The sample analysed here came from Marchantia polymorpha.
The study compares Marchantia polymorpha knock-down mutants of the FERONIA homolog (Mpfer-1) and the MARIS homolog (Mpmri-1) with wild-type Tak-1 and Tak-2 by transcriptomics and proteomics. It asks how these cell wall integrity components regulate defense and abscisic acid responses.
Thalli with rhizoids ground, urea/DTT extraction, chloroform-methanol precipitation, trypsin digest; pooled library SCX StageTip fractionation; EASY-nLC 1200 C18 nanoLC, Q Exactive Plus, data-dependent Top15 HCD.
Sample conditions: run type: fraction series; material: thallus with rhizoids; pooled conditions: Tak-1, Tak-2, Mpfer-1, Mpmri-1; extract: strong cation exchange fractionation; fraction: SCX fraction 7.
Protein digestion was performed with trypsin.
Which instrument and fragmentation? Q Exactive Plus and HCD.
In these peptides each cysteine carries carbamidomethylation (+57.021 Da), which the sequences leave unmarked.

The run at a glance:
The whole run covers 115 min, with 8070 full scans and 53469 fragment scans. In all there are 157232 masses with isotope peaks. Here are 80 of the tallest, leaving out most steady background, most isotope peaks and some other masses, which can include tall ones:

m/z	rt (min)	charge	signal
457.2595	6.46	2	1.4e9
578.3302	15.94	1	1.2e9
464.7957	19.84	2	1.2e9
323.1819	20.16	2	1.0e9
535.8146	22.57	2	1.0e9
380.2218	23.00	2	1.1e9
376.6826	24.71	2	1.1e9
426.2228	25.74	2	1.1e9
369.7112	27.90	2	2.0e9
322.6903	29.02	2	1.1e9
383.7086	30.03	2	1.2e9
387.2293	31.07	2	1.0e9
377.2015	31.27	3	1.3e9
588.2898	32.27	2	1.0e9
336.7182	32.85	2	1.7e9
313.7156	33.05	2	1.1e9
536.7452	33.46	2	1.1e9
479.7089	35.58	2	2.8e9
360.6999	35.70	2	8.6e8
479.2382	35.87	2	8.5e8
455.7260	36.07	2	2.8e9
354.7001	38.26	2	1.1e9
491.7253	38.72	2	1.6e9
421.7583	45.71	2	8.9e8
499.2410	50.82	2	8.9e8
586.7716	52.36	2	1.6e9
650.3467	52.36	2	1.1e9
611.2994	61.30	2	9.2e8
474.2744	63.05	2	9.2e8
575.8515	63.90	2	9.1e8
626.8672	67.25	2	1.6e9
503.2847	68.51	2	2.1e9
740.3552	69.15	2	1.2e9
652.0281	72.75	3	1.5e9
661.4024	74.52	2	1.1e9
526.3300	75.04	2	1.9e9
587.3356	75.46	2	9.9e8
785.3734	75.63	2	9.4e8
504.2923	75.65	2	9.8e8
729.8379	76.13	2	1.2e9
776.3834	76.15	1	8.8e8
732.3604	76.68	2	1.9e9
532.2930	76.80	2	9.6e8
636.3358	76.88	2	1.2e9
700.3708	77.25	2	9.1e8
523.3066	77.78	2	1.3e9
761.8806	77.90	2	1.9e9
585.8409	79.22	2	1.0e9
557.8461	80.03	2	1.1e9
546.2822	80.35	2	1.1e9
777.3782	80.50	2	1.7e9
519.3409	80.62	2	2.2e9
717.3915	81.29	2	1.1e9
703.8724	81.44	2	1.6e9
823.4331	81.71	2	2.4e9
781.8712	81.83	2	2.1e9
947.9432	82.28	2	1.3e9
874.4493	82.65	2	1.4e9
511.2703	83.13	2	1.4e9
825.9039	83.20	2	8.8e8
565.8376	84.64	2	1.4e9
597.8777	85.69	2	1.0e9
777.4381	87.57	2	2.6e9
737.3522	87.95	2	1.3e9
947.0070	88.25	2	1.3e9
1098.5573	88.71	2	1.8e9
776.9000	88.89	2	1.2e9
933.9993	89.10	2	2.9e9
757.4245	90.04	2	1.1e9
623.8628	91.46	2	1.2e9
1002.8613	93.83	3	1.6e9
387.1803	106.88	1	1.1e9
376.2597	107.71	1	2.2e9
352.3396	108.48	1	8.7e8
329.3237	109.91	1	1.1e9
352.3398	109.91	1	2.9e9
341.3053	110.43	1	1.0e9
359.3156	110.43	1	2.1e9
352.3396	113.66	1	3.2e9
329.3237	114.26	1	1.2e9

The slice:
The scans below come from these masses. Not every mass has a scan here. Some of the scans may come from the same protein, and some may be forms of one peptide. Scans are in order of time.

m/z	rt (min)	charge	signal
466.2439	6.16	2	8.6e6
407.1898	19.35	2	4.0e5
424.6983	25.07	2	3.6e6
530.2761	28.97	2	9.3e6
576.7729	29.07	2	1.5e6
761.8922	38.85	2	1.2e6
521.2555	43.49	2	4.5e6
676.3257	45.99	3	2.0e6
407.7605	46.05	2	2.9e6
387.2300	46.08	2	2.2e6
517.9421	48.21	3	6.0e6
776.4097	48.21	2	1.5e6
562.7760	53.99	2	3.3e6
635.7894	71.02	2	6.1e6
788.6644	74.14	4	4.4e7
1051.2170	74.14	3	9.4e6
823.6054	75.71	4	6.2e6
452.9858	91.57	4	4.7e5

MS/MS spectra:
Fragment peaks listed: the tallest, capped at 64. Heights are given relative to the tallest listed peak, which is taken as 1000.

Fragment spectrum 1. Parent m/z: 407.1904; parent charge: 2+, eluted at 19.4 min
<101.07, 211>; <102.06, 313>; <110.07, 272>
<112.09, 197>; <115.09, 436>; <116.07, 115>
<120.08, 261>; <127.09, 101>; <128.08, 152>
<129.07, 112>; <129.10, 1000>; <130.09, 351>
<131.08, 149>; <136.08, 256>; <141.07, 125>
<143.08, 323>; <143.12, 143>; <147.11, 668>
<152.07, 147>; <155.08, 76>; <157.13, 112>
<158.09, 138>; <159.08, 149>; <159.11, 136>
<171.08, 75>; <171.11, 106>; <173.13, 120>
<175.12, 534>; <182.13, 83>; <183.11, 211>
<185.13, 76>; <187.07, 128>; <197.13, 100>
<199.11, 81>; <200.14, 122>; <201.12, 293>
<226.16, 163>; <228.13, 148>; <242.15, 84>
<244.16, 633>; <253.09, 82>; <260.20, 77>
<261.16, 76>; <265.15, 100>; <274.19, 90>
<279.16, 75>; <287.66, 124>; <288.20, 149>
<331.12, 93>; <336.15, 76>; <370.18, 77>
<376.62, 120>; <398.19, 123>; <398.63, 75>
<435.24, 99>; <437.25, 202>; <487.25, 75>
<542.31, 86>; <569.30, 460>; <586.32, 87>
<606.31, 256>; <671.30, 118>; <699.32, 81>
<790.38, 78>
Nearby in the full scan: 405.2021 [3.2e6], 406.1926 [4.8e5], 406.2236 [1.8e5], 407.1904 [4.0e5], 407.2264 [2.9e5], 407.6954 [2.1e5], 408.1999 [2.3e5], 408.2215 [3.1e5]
Hits: no confident match

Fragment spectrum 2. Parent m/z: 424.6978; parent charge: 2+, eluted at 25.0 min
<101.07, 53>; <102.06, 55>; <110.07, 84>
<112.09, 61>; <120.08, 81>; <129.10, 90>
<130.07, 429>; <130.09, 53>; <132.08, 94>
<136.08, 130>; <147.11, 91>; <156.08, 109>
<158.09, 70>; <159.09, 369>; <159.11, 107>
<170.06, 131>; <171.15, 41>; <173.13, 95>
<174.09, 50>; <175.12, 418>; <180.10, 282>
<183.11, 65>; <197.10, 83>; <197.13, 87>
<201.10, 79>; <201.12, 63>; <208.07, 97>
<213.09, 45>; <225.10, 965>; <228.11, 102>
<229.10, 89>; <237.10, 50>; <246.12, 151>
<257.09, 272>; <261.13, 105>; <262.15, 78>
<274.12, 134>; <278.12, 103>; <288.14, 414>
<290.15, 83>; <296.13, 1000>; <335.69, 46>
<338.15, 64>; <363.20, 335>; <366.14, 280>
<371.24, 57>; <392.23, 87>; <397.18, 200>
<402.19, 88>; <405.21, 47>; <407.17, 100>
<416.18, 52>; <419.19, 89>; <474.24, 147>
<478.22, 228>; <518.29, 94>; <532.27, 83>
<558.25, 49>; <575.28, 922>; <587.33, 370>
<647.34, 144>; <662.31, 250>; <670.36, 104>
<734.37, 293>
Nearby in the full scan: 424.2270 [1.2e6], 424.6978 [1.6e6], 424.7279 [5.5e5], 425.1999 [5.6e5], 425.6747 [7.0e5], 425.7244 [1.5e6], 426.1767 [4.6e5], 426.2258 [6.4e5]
Hits:
1. WSPSTDR - 0.90
Source protein: Bifunctional inhibitor/plant lipid transfer protein/seed storage helical domain-containing protein (AXG93_2515s1220, A0A176W576)
Peak annotations:
575.28  y5
175.12  y1
288.14  y5(2+)
159.09  imm W
662.31  y6
478.22  y4
246.12  a2
274.12  b2
290.15  y2
158.09  y1-17
112.09  imm R-17
416.18  precursor-17(2+)
558.25  y5-17

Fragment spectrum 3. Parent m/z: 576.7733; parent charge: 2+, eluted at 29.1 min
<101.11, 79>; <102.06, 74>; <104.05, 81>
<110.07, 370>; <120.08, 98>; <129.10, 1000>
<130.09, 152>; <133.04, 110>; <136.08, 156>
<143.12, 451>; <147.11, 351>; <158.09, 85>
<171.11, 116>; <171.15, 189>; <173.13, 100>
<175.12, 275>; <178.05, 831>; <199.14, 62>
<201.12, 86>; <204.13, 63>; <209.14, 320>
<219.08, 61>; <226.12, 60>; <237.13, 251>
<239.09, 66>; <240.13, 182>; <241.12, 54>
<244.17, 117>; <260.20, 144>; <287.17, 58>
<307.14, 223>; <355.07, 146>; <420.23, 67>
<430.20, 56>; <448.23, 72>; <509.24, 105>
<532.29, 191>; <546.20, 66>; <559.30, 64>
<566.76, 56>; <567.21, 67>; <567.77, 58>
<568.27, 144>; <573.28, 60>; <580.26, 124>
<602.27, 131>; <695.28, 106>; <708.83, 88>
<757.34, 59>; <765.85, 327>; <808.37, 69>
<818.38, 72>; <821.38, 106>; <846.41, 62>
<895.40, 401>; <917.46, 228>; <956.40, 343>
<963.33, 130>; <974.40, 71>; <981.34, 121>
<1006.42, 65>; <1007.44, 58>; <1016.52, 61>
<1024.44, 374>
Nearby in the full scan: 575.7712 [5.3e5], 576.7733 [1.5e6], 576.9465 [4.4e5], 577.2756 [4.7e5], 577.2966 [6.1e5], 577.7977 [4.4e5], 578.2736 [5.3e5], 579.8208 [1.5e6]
Hits:
1. KESLDCLCK - 0.99
Source protein: Bifunctional inhibitor/plant lipid transfer protein/seed storage helical domain-containing protein (AXG93_2515s1220, A0A176W576)
Peak annotations:
129.10  y1-18
895.40  y7
1024.44  y8
147.11  y1
307.14  y2
240.13  b2-18
130.09  y1-17
568.27  precursor-17(2+)
580.26  y4
133.04  imm C(cam)
695.28  y5
101.11  a1
102.06  imm E
808.37  y6
420.23  y3
1006.42  b8
846.41  b7
573.28  b5
567.77  precursor-18(2+)
241.12  b2-17

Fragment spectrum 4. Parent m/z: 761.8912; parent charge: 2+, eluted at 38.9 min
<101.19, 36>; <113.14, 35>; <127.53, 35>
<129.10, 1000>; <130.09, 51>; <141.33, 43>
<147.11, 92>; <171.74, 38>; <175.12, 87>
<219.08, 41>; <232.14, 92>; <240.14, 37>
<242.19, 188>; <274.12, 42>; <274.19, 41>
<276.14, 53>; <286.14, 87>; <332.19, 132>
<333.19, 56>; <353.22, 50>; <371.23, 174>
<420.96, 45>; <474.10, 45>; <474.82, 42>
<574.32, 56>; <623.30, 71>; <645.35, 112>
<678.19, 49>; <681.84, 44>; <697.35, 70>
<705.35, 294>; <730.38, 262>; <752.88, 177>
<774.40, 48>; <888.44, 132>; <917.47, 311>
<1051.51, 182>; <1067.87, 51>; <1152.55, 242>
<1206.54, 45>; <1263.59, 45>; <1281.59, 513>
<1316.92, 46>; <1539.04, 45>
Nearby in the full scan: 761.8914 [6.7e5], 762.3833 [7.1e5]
Hits:
1. LKETYNEALEGGAK - 0.99
Source protein: Uncharacterized protein (AXG93_3253s1090, A0A176WQE4)
Peak annotations:
129.10  y1-18
1281.59  y12
705.35  y13(2+)
1152.55  y11
242.19  b2
1051.51  y10
752.88  precursor-18(2+)
371.23  b3
888.44  y9
332.19  y4
645.35  y7
147.11  y1
574.32  y6
130.09  y1-17
353.22  b3-18
774.40  y8
1263.59  y12-18

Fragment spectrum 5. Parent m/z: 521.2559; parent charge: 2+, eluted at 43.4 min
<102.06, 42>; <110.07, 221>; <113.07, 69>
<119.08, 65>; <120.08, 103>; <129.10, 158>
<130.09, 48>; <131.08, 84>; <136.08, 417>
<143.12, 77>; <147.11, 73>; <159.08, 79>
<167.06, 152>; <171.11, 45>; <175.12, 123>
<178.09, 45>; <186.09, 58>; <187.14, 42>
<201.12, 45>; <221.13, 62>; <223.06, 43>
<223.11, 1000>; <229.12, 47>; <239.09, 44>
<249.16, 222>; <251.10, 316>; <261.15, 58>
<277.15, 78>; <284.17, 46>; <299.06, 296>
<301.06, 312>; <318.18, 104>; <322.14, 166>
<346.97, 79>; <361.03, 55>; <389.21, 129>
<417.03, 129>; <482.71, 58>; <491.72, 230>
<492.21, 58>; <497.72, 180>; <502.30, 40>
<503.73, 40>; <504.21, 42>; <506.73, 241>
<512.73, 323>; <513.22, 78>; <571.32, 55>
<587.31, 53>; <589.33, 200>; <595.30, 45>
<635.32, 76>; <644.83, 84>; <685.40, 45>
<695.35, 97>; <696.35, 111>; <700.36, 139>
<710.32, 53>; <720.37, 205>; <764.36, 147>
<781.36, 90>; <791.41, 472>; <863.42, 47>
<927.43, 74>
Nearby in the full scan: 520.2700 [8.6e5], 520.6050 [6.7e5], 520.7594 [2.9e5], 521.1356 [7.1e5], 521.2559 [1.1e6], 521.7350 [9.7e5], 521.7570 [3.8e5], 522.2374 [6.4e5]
Hits:
1. SYAMSLAGNK - 0.99
Source protein: Acyl-coenzyme A oxidase (AXG93_1154s1820, A0A176WTU5)
Peak annotations:
223.11  a2
791.41  y8
136.08  imm Y
251.10  b2
720.37  y7
589.33  y6
322.14  b3
129.10  y1-18
389.21  y4
318.18  y3
781.36  b8
147.11  y1
261.15  y2
571.32  y6-18
130.09  y1-17
201.12  internal-SL
502.30  y5

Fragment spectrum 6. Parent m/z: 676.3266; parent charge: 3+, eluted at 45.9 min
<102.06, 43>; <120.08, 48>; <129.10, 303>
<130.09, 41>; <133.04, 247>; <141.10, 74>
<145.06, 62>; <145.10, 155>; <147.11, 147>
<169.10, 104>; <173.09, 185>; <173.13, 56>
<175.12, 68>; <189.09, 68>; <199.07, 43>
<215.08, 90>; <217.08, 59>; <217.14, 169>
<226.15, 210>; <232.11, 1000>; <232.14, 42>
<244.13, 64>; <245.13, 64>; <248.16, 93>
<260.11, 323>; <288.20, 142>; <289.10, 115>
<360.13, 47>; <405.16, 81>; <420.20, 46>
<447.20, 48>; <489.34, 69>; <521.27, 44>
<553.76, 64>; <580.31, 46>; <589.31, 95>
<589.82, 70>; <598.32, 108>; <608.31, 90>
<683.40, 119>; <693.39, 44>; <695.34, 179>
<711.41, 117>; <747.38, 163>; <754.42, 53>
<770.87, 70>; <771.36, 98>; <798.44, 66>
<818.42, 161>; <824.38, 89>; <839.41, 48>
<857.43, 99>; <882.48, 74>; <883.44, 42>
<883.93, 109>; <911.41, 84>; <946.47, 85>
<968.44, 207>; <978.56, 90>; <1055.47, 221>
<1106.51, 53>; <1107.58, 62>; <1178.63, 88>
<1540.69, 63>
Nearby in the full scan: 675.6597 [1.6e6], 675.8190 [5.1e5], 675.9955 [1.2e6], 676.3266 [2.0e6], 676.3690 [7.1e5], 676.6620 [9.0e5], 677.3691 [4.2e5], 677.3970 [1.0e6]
Hits:
1. CVPKPSTSLSGSESSCITK selected as M+2 - 0.99
Source protein: Mitochondrial import inner membrane translocase subunit (AXG93_3384s1930, A0A176WEP5)
Peak annotations:
232.11  a2
260.11  b2
129.10  y1-18
133.04  a1
1055.47  y10
226.15  internal-PK
968.44  y9
695.34  y6
147.11  y1
598.32  internal-PKPSTS
857.43  b8
248.16  y2
608.31  y5
824.38  y7
911.41  y8
770.87  y15(2+)
189.09  internal-ST
145.06  internal-SG
217.08  internal-SE
447.20  y8-18(2+)
839.41  b8-18
420.20  b8-18(2+)
521.27  y4
102.06  imm E
199.07  internal-SE-18
883.44  y17(2+)
130.09  y1-17

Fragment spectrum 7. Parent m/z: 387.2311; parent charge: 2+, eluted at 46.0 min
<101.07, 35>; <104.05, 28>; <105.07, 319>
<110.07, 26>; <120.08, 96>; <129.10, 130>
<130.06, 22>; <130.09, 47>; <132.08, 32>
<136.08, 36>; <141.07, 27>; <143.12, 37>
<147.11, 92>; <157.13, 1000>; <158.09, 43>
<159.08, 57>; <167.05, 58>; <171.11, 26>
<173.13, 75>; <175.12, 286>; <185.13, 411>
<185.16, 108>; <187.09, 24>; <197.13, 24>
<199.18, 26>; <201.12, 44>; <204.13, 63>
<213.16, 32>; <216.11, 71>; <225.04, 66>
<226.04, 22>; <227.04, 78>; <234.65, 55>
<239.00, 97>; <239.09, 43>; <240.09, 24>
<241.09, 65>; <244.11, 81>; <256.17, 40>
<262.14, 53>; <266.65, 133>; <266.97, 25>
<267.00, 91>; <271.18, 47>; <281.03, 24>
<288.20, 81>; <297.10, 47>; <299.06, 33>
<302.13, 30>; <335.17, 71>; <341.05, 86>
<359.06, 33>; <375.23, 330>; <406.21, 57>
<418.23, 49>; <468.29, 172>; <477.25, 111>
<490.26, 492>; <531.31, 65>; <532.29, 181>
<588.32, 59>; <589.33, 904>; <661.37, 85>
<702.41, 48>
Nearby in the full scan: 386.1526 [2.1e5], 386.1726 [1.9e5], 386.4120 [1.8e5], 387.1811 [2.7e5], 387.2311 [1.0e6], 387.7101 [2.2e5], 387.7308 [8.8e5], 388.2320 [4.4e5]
Hits:
1. ALVDSLR - 0.99
Source protein: Ribosomal protein L18 (AXG93_2752s1570, A0A176VV22)
Peak annotations:
157.13  a2
589.33  y5
490.26  y4
185.13  b2
375.23  y3
175.12  y1
185.16  internal-LV-28
288.20  y2
173.13  internal-SL-28
702.41  y6
271.18  y2-17
201.12  internal-SL
158.09  y1-17
213.16  internal-LV
302.13  internal-VDS
Apparently also in the isolation window: LAIAAMGK (2+), giving y1 147.11, y2 204.13, y3 335.17, y4 406.21, y5 477.25, y7 661.37

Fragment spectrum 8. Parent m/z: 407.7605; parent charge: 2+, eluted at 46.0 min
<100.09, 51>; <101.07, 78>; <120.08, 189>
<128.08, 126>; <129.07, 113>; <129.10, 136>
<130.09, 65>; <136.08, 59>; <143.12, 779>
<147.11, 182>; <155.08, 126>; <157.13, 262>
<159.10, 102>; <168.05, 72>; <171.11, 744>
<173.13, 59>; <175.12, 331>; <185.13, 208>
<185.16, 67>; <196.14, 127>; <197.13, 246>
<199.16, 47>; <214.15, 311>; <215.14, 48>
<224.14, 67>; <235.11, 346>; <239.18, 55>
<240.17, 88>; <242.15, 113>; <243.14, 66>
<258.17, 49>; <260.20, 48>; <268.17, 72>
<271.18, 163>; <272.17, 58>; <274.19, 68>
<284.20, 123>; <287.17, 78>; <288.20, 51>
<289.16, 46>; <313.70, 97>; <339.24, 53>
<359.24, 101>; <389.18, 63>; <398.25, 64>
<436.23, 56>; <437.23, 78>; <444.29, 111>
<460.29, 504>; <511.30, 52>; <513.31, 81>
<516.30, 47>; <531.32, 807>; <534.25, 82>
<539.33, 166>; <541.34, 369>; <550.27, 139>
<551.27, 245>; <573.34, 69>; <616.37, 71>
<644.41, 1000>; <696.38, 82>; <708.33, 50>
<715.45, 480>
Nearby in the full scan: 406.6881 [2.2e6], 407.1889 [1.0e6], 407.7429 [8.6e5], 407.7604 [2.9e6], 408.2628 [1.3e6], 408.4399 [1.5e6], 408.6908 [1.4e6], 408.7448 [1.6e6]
Hits:
1. VALATAIR - 0.95
Source protein: Acyl-coenzyme A oxidase (AXG93_1154s1820, A0A176WTU5)
Peak annotations:
644.41  y6
531.32  y5
143.12  a2
171.11  b2
460.29  y4
715.45  y7
175.12  y1
157.13  internal-AL-28
185.13  internal-AL
271.18  y2-17
284.20  b3
359.24  y3
313.70  y6-18(2+)
513.31  y5-18
288.20  y2

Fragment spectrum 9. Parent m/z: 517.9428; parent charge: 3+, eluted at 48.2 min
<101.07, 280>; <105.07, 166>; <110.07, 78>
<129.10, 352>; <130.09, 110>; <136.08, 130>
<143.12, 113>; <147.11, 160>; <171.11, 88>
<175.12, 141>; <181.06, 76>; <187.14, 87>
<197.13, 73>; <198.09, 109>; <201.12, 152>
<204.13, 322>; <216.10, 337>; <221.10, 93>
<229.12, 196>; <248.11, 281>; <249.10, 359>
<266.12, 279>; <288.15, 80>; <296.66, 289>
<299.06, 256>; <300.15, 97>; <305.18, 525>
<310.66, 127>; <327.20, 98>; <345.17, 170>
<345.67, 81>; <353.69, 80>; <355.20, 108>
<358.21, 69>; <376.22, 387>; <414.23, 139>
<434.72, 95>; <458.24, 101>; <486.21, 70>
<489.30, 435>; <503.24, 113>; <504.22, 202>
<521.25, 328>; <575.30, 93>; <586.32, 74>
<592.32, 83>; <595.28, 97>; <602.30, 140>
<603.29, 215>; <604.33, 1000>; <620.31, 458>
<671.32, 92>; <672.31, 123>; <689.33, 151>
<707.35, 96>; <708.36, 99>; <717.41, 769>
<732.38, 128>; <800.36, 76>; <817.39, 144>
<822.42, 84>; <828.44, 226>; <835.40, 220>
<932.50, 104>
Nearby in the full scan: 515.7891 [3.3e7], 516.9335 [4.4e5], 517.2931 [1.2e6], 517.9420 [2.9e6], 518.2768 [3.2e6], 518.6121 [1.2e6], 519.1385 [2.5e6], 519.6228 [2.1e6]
Hits:
1. QHPTGVSQLDLATGK - 0.99
Source protein: Uncharacterized protein (AXG93_3253s1090, A0A176WQE4)
Peak annotations:
604.33  y6
717.41  y7
305.18  y3
620.31  b6
489.30  y5
376.22  y4
249.10  b2-17
129.10  y1-18
216.10  internal-SQ
521.25  b5
204.13  y2
248.11  b2-18
101.07  a1
266.12  b2
828.44  y8-17
835.40  b8
603.29  b6-17
504.22  b5-17
229.12  internal-LD
147.11  y1
201.12  internal-LD-28
689.33  b7-18
817.39  b8-18
602.30  b6-18
414.23  y8-18(2+)
310.66  b6(2+)
503.24  b5-18
130.09  y1-17
198.09  internal-SQ-18
355.20  internal-PTGV
932.50  y9
458.24  y9-17(2+)
300.15  internal-DLA
707.35  b7
592.32  a6
110.07  imm H
586.32  y6-18
358.21  y4-18

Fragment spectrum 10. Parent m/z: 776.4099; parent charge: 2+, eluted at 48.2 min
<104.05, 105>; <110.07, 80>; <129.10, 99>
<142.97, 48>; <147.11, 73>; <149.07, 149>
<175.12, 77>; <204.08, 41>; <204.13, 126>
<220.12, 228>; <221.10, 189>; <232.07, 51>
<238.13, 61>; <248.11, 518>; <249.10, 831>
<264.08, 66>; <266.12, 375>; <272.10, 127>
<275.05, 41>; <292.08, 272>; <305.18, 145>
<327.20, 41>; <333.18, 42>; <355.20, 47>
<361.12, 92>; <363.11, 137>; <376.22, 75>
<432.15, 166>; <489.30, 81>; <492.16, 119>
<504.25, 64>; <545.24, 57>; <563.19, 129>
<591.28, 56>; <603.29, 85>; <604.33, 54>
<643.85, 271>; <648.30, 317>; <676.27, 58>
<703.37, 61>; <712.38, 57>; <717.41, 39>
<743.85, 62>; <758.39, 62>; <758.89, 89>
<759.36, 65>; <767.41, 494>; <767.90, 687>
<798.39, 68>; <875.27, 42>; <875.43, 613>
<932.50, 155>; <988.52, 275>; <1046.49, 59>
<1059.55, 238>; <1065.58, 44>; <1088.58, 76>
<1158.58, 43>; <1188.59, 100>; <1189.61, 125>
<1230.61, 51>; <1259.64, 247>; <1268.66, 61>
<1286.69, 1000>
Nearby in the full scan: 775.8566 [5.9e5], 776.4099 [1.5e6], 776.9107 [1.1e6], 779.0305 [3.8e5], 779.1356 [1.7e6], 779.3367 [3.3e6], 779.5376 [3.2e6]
Same neutral mass as scan 9, in a different charge state and at about the same time. The peaks in common include that scan's y1, y2, y3, y4, y5, y6, y7 and y9.
Hits:
1. QHPTGVSQLDLATGK - 0.99
Source protein: Uncharacterized protein (AXG93_3253s1090, A0A176WQE4)
Peak annotations:
1286.69  y13
249.10  b2-17
767.90  precursor-17(2+)
248.11  b2-18
767.41  precursor-18(2+)
266.12  b2
643.85  y13(2+)
932.50  y9
305.18  y3
204.13  y2
129.10  y1-18
603.29  b6-17
489.30  y5
110.07  imm H
1088.58  y11
376.22  y4
147.11  y1
238.13  a2
1268.66  y13-18
1046.49  b10-17
712.38  y14(2+)
604.33  y6
1230.61  b12-17
355.20  internal-PTGV
1158.58  b11-18
717.41  y7

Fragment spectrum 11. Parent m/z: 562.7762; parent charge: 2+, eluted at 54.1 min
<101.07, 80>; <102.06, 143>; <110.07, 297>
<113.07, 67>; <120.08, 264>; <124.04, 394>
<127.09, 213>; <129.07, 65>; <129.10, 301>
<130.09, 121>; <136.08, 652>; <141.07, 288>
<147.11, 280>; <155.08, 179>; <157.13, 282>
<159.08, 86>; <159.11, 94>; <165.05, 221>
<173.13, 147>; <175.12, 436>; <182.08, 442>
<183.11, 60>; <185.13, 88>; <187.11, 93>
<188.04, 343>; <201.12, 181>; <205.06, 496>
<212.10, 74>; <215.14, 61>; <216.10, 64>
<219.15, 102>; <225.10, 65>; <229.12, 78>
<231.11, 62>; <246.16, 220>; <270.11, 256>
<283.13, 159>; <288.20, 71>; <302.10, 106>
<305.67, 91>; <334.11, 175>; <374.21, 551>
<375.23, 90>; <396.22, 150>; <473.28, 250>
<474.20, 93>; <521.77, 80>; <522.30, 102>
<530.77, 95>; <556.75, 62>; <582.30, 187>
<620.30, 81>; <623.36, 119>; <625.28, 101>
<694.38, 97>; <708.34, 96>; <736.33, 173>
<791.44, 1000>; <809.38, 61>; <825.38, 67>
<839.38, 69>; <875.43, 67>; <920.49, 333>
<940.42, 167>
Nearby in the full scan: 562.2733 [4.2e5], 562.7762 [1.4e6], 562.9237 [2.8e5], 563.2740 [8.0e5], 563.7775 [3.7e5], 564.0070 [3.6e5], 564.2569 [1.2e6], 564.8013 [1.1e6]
Hits:
1. GM[Oxidation]EPATFSLR - 0.99
Source protein: Uncharacterized protein (AXG93_632s1170, A0A176WHR2)
Peak annotations:
791.44  y7
205.06  b2
175.12  y1
920.49  y8
141.07  b2-64
120.08  imm F
270.11  b3-64
334.11  b3
396.22  y7(2+)
102.06  imm E
623.36  y5
522.30  y4
694.38  y6
530.77  precursor-64(2+)
375.23  y3
288.20  y2

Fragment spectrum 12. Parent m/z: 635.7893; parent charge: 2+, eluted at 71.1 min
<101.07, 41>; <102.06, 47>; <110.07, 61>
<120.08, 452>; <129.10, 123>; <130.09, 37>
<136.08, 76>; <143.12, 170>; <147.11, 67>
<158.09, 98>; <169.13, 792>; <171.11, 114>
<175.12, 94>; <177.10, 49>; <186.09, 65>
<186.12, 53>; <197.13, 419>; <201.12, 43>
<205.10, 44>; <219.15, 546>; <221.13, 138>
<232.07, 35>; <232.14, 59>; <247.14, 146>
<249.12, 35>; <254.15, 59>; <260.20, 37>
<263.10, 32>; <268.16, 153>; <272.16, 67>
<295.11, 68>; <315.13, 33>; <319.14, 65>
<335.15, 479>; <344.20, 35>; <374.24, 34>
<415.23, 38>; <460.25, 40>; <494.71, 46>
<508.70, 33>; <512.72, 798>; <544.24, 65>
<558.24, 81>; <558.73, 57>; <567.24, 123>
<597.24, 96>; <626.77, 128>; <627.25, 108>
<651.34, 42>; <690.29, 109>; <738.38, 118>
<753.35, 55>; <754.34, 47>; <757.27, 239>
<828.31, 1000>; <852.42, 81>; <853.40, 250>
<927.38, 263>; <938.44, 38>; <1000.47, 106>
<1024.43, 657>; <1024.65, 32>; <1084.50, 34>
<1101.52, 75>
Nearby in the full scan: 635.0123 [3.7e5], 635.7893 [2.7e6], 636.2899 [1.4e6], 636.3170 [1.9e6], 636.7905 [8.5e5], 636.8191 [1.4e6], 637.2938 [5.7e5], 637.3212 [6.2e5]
Hits:
1. FVPVACFDCR - 0.99
Source protein: Uncharacterized protein (AXG93_632s1170, A0A176WHR2)
Peak annotations:
828.31  y6
512.72  y8(2+)
169.13  internal-VP-28
1024.43  y8
219.15  a2
335.15  y2
120.08  imm F
197.13  internal-VP
927.38  y7
757.27  y5
143.12  internal-VA-28
268.16  internal-PVA
247.14  b2
171.11  internal-VA
690.29  internal-PVACFD
158.09  y1-17
597.24  y4
175.12  y1
232.07  internal-AC
344.20  b3
263.10  internal-FD

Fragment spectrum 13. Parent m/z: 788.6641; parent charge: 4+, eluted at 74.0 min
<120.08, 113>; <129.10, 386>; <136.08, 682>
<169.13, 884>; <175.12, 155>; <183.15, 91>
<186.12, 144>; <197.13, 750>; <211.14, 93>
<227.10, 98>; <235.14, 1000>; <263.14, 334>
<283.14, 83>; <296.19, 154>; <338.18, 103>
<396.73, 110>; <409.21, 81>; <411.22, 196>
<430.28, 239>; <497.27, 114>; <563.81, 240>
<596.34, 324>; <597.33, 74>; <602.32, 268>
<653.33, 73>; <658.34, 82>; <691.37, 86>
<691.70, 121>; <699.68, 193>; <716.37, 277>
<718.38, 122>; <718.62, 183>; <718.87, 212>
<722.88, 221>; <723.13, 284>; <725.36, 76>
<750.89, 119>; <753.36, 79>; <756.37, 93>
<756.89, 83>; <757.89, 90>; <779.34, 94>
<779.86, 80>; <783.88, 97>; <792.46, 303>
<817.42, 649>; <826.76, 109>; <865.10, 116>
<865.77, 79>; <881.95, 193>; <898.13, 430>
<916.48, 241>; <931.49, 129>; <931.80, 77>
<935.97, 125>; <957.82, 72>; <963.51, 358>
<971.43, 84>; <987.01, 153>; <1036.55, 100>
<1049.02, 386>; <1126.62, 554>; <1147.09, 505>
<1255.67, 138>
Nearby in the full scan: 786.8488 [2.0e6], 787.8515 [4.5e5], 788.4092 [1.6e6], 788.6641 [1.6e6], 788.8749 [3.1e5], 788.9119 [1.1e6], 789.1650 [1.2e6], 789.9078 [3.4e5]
Hits:
1. YVPVVDGKPVPEGTEAEKEPLVTNGDALAR selected as M+1 - 0.99
Source protein: ADP,ATP carrier protein (AXG93_3491s1200, A0A176VMV4)
Peak annotations:
235.14  a2
169.13  internal-VP-28
197.13  internal-VP
136.08  imm Y
817.42  y8
1126.62  y11
1147.09  y22(2+)
898.13  y26(3+)
1049.02  y20(2+)
963.51  y28(3+)
263.14  b2
596.34  internal-PVVDGK
723.13  y28(4+) isotope
716.37  y7
602.32  y6
916.48  y9
563.81  y11(2+)
430.28  y4
722.88  y28(4+)
411.22  internal-PVVD
699.68  y20(3+)
175.12  y1
296.19  internal-VPV
186.12  internal-GK
1255.67  y12
935.97  y18(2+)
865.10  y25(3+)
826.76  y24(3+)
227.10  internal-PE
211.14  internal-PL
183.15  internal-PL-28
409.21  y8(2+)

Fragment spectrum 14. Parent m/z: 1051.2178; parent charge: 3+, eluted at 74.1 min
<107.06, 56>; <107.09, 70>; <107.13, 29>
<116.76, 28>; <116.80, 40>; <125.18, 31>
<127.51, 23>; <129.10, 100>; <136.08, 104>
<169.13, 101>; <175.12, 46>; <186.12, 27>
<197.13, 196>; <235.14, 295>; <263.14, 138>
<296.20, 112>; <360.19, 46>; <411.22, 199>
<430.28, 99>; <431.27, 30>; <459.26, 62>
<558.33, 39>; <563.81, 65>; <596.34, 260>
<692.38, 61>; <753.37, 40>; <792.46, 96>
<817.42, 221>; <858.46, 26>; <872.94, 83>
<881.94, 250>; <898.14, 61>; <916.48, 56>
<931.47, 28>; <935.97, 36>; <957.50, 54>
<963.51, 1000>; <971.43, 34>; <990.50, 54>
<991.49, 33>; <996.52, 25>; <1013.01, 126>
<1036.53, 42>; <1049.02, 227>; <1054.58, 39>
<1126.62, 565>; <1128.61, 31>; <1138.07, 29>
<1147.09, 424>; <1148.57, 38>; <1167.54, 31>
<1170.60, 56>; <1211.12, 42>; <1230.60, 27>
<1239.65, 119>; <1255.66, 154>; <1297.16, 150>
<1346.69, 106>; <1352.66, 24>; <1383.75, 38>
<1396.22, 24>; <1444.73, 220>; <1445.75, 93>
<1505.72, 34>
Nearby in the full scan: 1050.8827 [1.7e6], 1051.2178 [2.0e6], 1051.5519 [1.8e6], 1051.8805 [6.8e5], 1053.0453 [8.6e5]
Hits:
1. YVPVVDGKPVPEGTEAEKEPLVTNGDALAR selected as M+1 - 0.99
Source protein: ADP,ATP carrier protein (AXG93_3491s1200, A0A176VMV4)
Peak annotations:
963.51  y28(3+)
1126.62  y11
1147.09  y22(2+)
235.14  a2
596.34  internal-PVVDGK
1049.02  y20(2+)
817.42  y8
1444.73  y28(2+)
411.22  internal-PVVD
197.13  internal-VP
1255.66  y12
1297.16  y25(2+)
263.14  b2
1013.01  b19(2+)
1239.65  y24(2+)
296.20  internal-VPV
1346.69  y26(2+)
136.08  imm Y
169.13  internal-VP-28
430.28  y4
563.81  y11(2+)
459.26  b4
692.38  y13(2+)
916.48  y9
360.19  b3
175.12  y1
1211.12  y23(2+)
558.33  b5
1054.58  b10
1383.75  y13
935.97  y18(2+)
991.49  y19-18(2+)
431.27  a4
1138.07  y22-18(2+)
186.12  internal-GK
858.46  b8
996.52  y29(3+)
1352.66  b26-17(2+)
1396.22  y27(2+)

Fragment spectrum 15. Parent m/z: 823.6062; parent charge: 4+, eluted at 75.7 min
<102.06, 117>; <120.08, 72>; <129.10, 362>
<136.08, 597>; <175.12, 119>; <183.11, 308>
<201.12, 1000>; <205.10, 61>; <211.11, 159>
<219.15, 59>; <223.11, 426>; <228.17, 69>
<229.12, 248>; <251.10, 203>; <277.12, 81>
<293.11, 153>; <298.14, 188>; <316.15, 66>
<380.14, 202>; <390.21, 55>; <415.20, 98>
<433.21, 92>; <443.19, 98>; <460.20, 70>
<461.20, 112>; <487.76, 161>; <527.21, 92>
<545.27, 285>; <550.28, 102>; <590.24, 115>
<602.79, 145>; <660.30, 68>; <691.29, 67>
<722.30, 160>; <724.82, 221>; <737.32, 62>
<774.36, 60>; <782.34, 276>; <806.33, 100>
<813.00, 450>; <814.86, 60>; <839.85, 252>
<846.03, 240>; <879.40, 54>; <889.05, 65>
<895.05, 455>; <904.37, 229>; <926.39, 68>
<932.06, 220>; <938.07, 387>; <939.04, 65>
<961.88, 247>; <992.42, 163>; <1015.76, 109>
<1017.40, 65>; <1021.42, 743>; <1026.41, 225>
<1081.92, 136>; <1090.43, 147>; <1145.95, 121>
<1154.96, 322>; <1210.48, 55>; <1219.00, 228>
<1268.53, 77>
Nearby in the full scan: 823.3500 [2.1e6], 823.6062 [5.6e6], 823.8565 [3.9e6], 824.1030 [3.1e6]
Hits:
1. EVSYEFVKEQEDEDDEDDDREWISQR selected as M+1 - 0.99
Source protein: Uncharacterized protein (AXG93_3253s1090, A0A176WQE4)
Peak annotations:
201.12  a2
136.08  imm Y
895.05  y21(3+)
813.00  y19(3+)
223.11  internal-SY-28
938.07  y22(3+)
1154.96  y18(2+)
545.27  y8(2+)
782.34  y12(2+)
839.85  y13(2+)
229.12  b2
961.88  y15(2+)
846.03  y20(3+)
904.37  y14(2+)
1219.00  y19(2+)
1026.41  y16(2+)
724.82  y11(2+)
251.10  internal-SY
380.14  internal-SYE
298.14  b3-18
992.42  y23(3+)
487.76  y7(2+)
211.11  b2-18
293.11  internal-YE
1090.43  y17(2+)
602.79  y9(2+)
1081.92  y17-17(2+)
1145.95  y18-18(2+)
175.12  y1
102.06  a1
590.24  b5-18
461.20  b4-18
527.21  internal-SYEF
277.12  internal-EF
1268.53  y20(2+)
120.08  imm F
228.17  internal-VK
660.30  y10(2+)
316.15  b3
1017.40  y16-18(2+)
737.32  b6-18
1210.48  y19-17(2+)
390.21  y3

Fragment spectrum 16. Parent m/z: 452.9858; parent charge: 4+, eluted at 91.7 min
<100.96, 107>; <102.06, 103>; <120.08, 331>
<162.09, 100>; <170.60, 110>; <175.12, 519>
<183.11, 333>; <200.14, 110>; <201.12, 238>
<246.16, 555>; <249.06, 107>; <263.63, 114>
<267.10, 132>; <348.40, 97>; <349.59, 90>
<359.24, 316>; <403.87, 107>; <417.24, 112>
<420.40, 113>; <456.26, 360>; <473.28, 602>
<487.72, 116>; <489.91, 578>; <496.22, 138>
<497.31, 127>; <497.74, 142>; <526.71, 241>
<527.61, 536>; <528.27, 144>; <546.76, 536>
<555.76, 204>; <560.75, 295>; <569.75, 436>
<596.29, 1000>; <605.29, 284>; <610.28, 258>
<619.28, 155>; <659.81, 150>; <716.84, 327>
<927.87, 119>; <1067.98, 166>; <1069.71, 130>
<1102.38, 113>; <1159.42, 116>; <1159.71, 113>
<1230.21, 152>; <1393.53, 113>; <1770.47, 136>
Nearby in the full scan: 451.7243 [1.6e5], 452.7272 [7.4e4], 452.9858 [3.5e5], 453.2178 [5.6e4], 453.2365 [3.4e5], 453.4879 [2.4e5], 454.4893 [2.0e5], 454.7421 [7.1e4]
Hits: not identified

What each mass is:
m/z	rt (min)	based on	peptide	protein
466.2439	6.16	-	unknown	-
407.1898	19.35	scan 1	unknown	-
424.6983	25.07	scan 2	WSPSTDR	Bifunctional inhibitor/plant lipid transfer protein/seed storage helical domain-containing protein (A0A176W576)
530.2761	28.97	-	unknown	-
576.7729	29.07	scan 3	KESLDCLCK	Bifunctional inhibitor/plant lipid transfer protein/seed storage helical domain-containing protein (A0A176W576)
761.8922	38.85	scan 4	LKETYNEALEGGAK	Uncharacterized protein (A0A176WQE4)
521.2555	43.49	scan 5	SYAMSLAGNK	Acyl-coenzyme A oxidase (A0A176WTU5)
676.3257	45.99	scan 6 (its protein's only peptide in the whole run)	CVPKPSTSLSGSESSCITK selected as M+2	Mitochondrial import inner membrane translocase subunit (A0A176WEP5) (rests on one peptide)
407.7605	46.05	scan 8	VALATAIR	Acyl-coenzyme A oxidase (A0A176WTU5)
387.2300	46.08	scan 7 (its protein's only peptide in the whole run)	ALVDSLR	Ribosomal protein L18 (A0A176VV22) (rests on one peptide)
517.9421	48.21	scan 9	QHPTGVSQLDLATGK	Uncharacterized protein (A0A176WQE4)
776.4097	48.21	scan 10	QHPTGVSQLDLATGK	Uncharacterized protein (A0A176WQE4)
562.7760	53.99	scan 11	GM[Oxidation]EPATFSLR	Uncharacterized protein (A0A176WHR2)
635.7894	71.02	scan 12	FVPVACFDCR	Uncharacterized protein (A0A176WHR2)
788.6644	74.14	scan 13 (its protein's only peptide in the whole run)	YVPVVDGKPVPEGTEAEKEPLVTNGDALAR selected as M+1	ADP,ATP carrier protein (A0A176VMV4) (rests on one peptide)
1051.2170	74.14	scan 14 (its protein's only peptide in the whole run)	YVPVVDGKPVPEGTEAEKEPLVTNGDALAR selected as M+1	ADP,ATP carrier protein (A0A176VMV4) (rests on one peptide)
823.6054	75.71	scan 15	EVSYEFVKEQEDEDDEDDDREWISQR selected as M+1	Uncharacterized protein (A0A176WQE4)
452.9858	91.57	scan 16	unknown	-

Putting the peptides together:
- Scans 2 and 3: 2 peptides of Bifunctional inhibitor/plant lipid transfer protein/seed storage helical domain-containing protein (AXG93_2515s1220, A0A176W576). These scans cover residues 55-61 and 149-157 of its 459 residues.
- Scans 4, 9, 10 and 15: 3 peptides of Uncharacterized protein (AXG93_3253s1090, A0A176WQE4). These scans cover residues 100-125, 243-256 and 328-342 of its 623 residues.
- Scans 5 and 8: 2 peptides of Acyl-coenzyme A oxidase (AXG93_1154s1820, A0A176WTU5). These scans cover residues 351-358 and 394-403 of its 678 residues.
- Scans 11 and 12: 2 peptides of Uncharacterized protein (AXG93_632s1170, A0A176WHR2). These scans cover residues 100-119 of its 166 residues.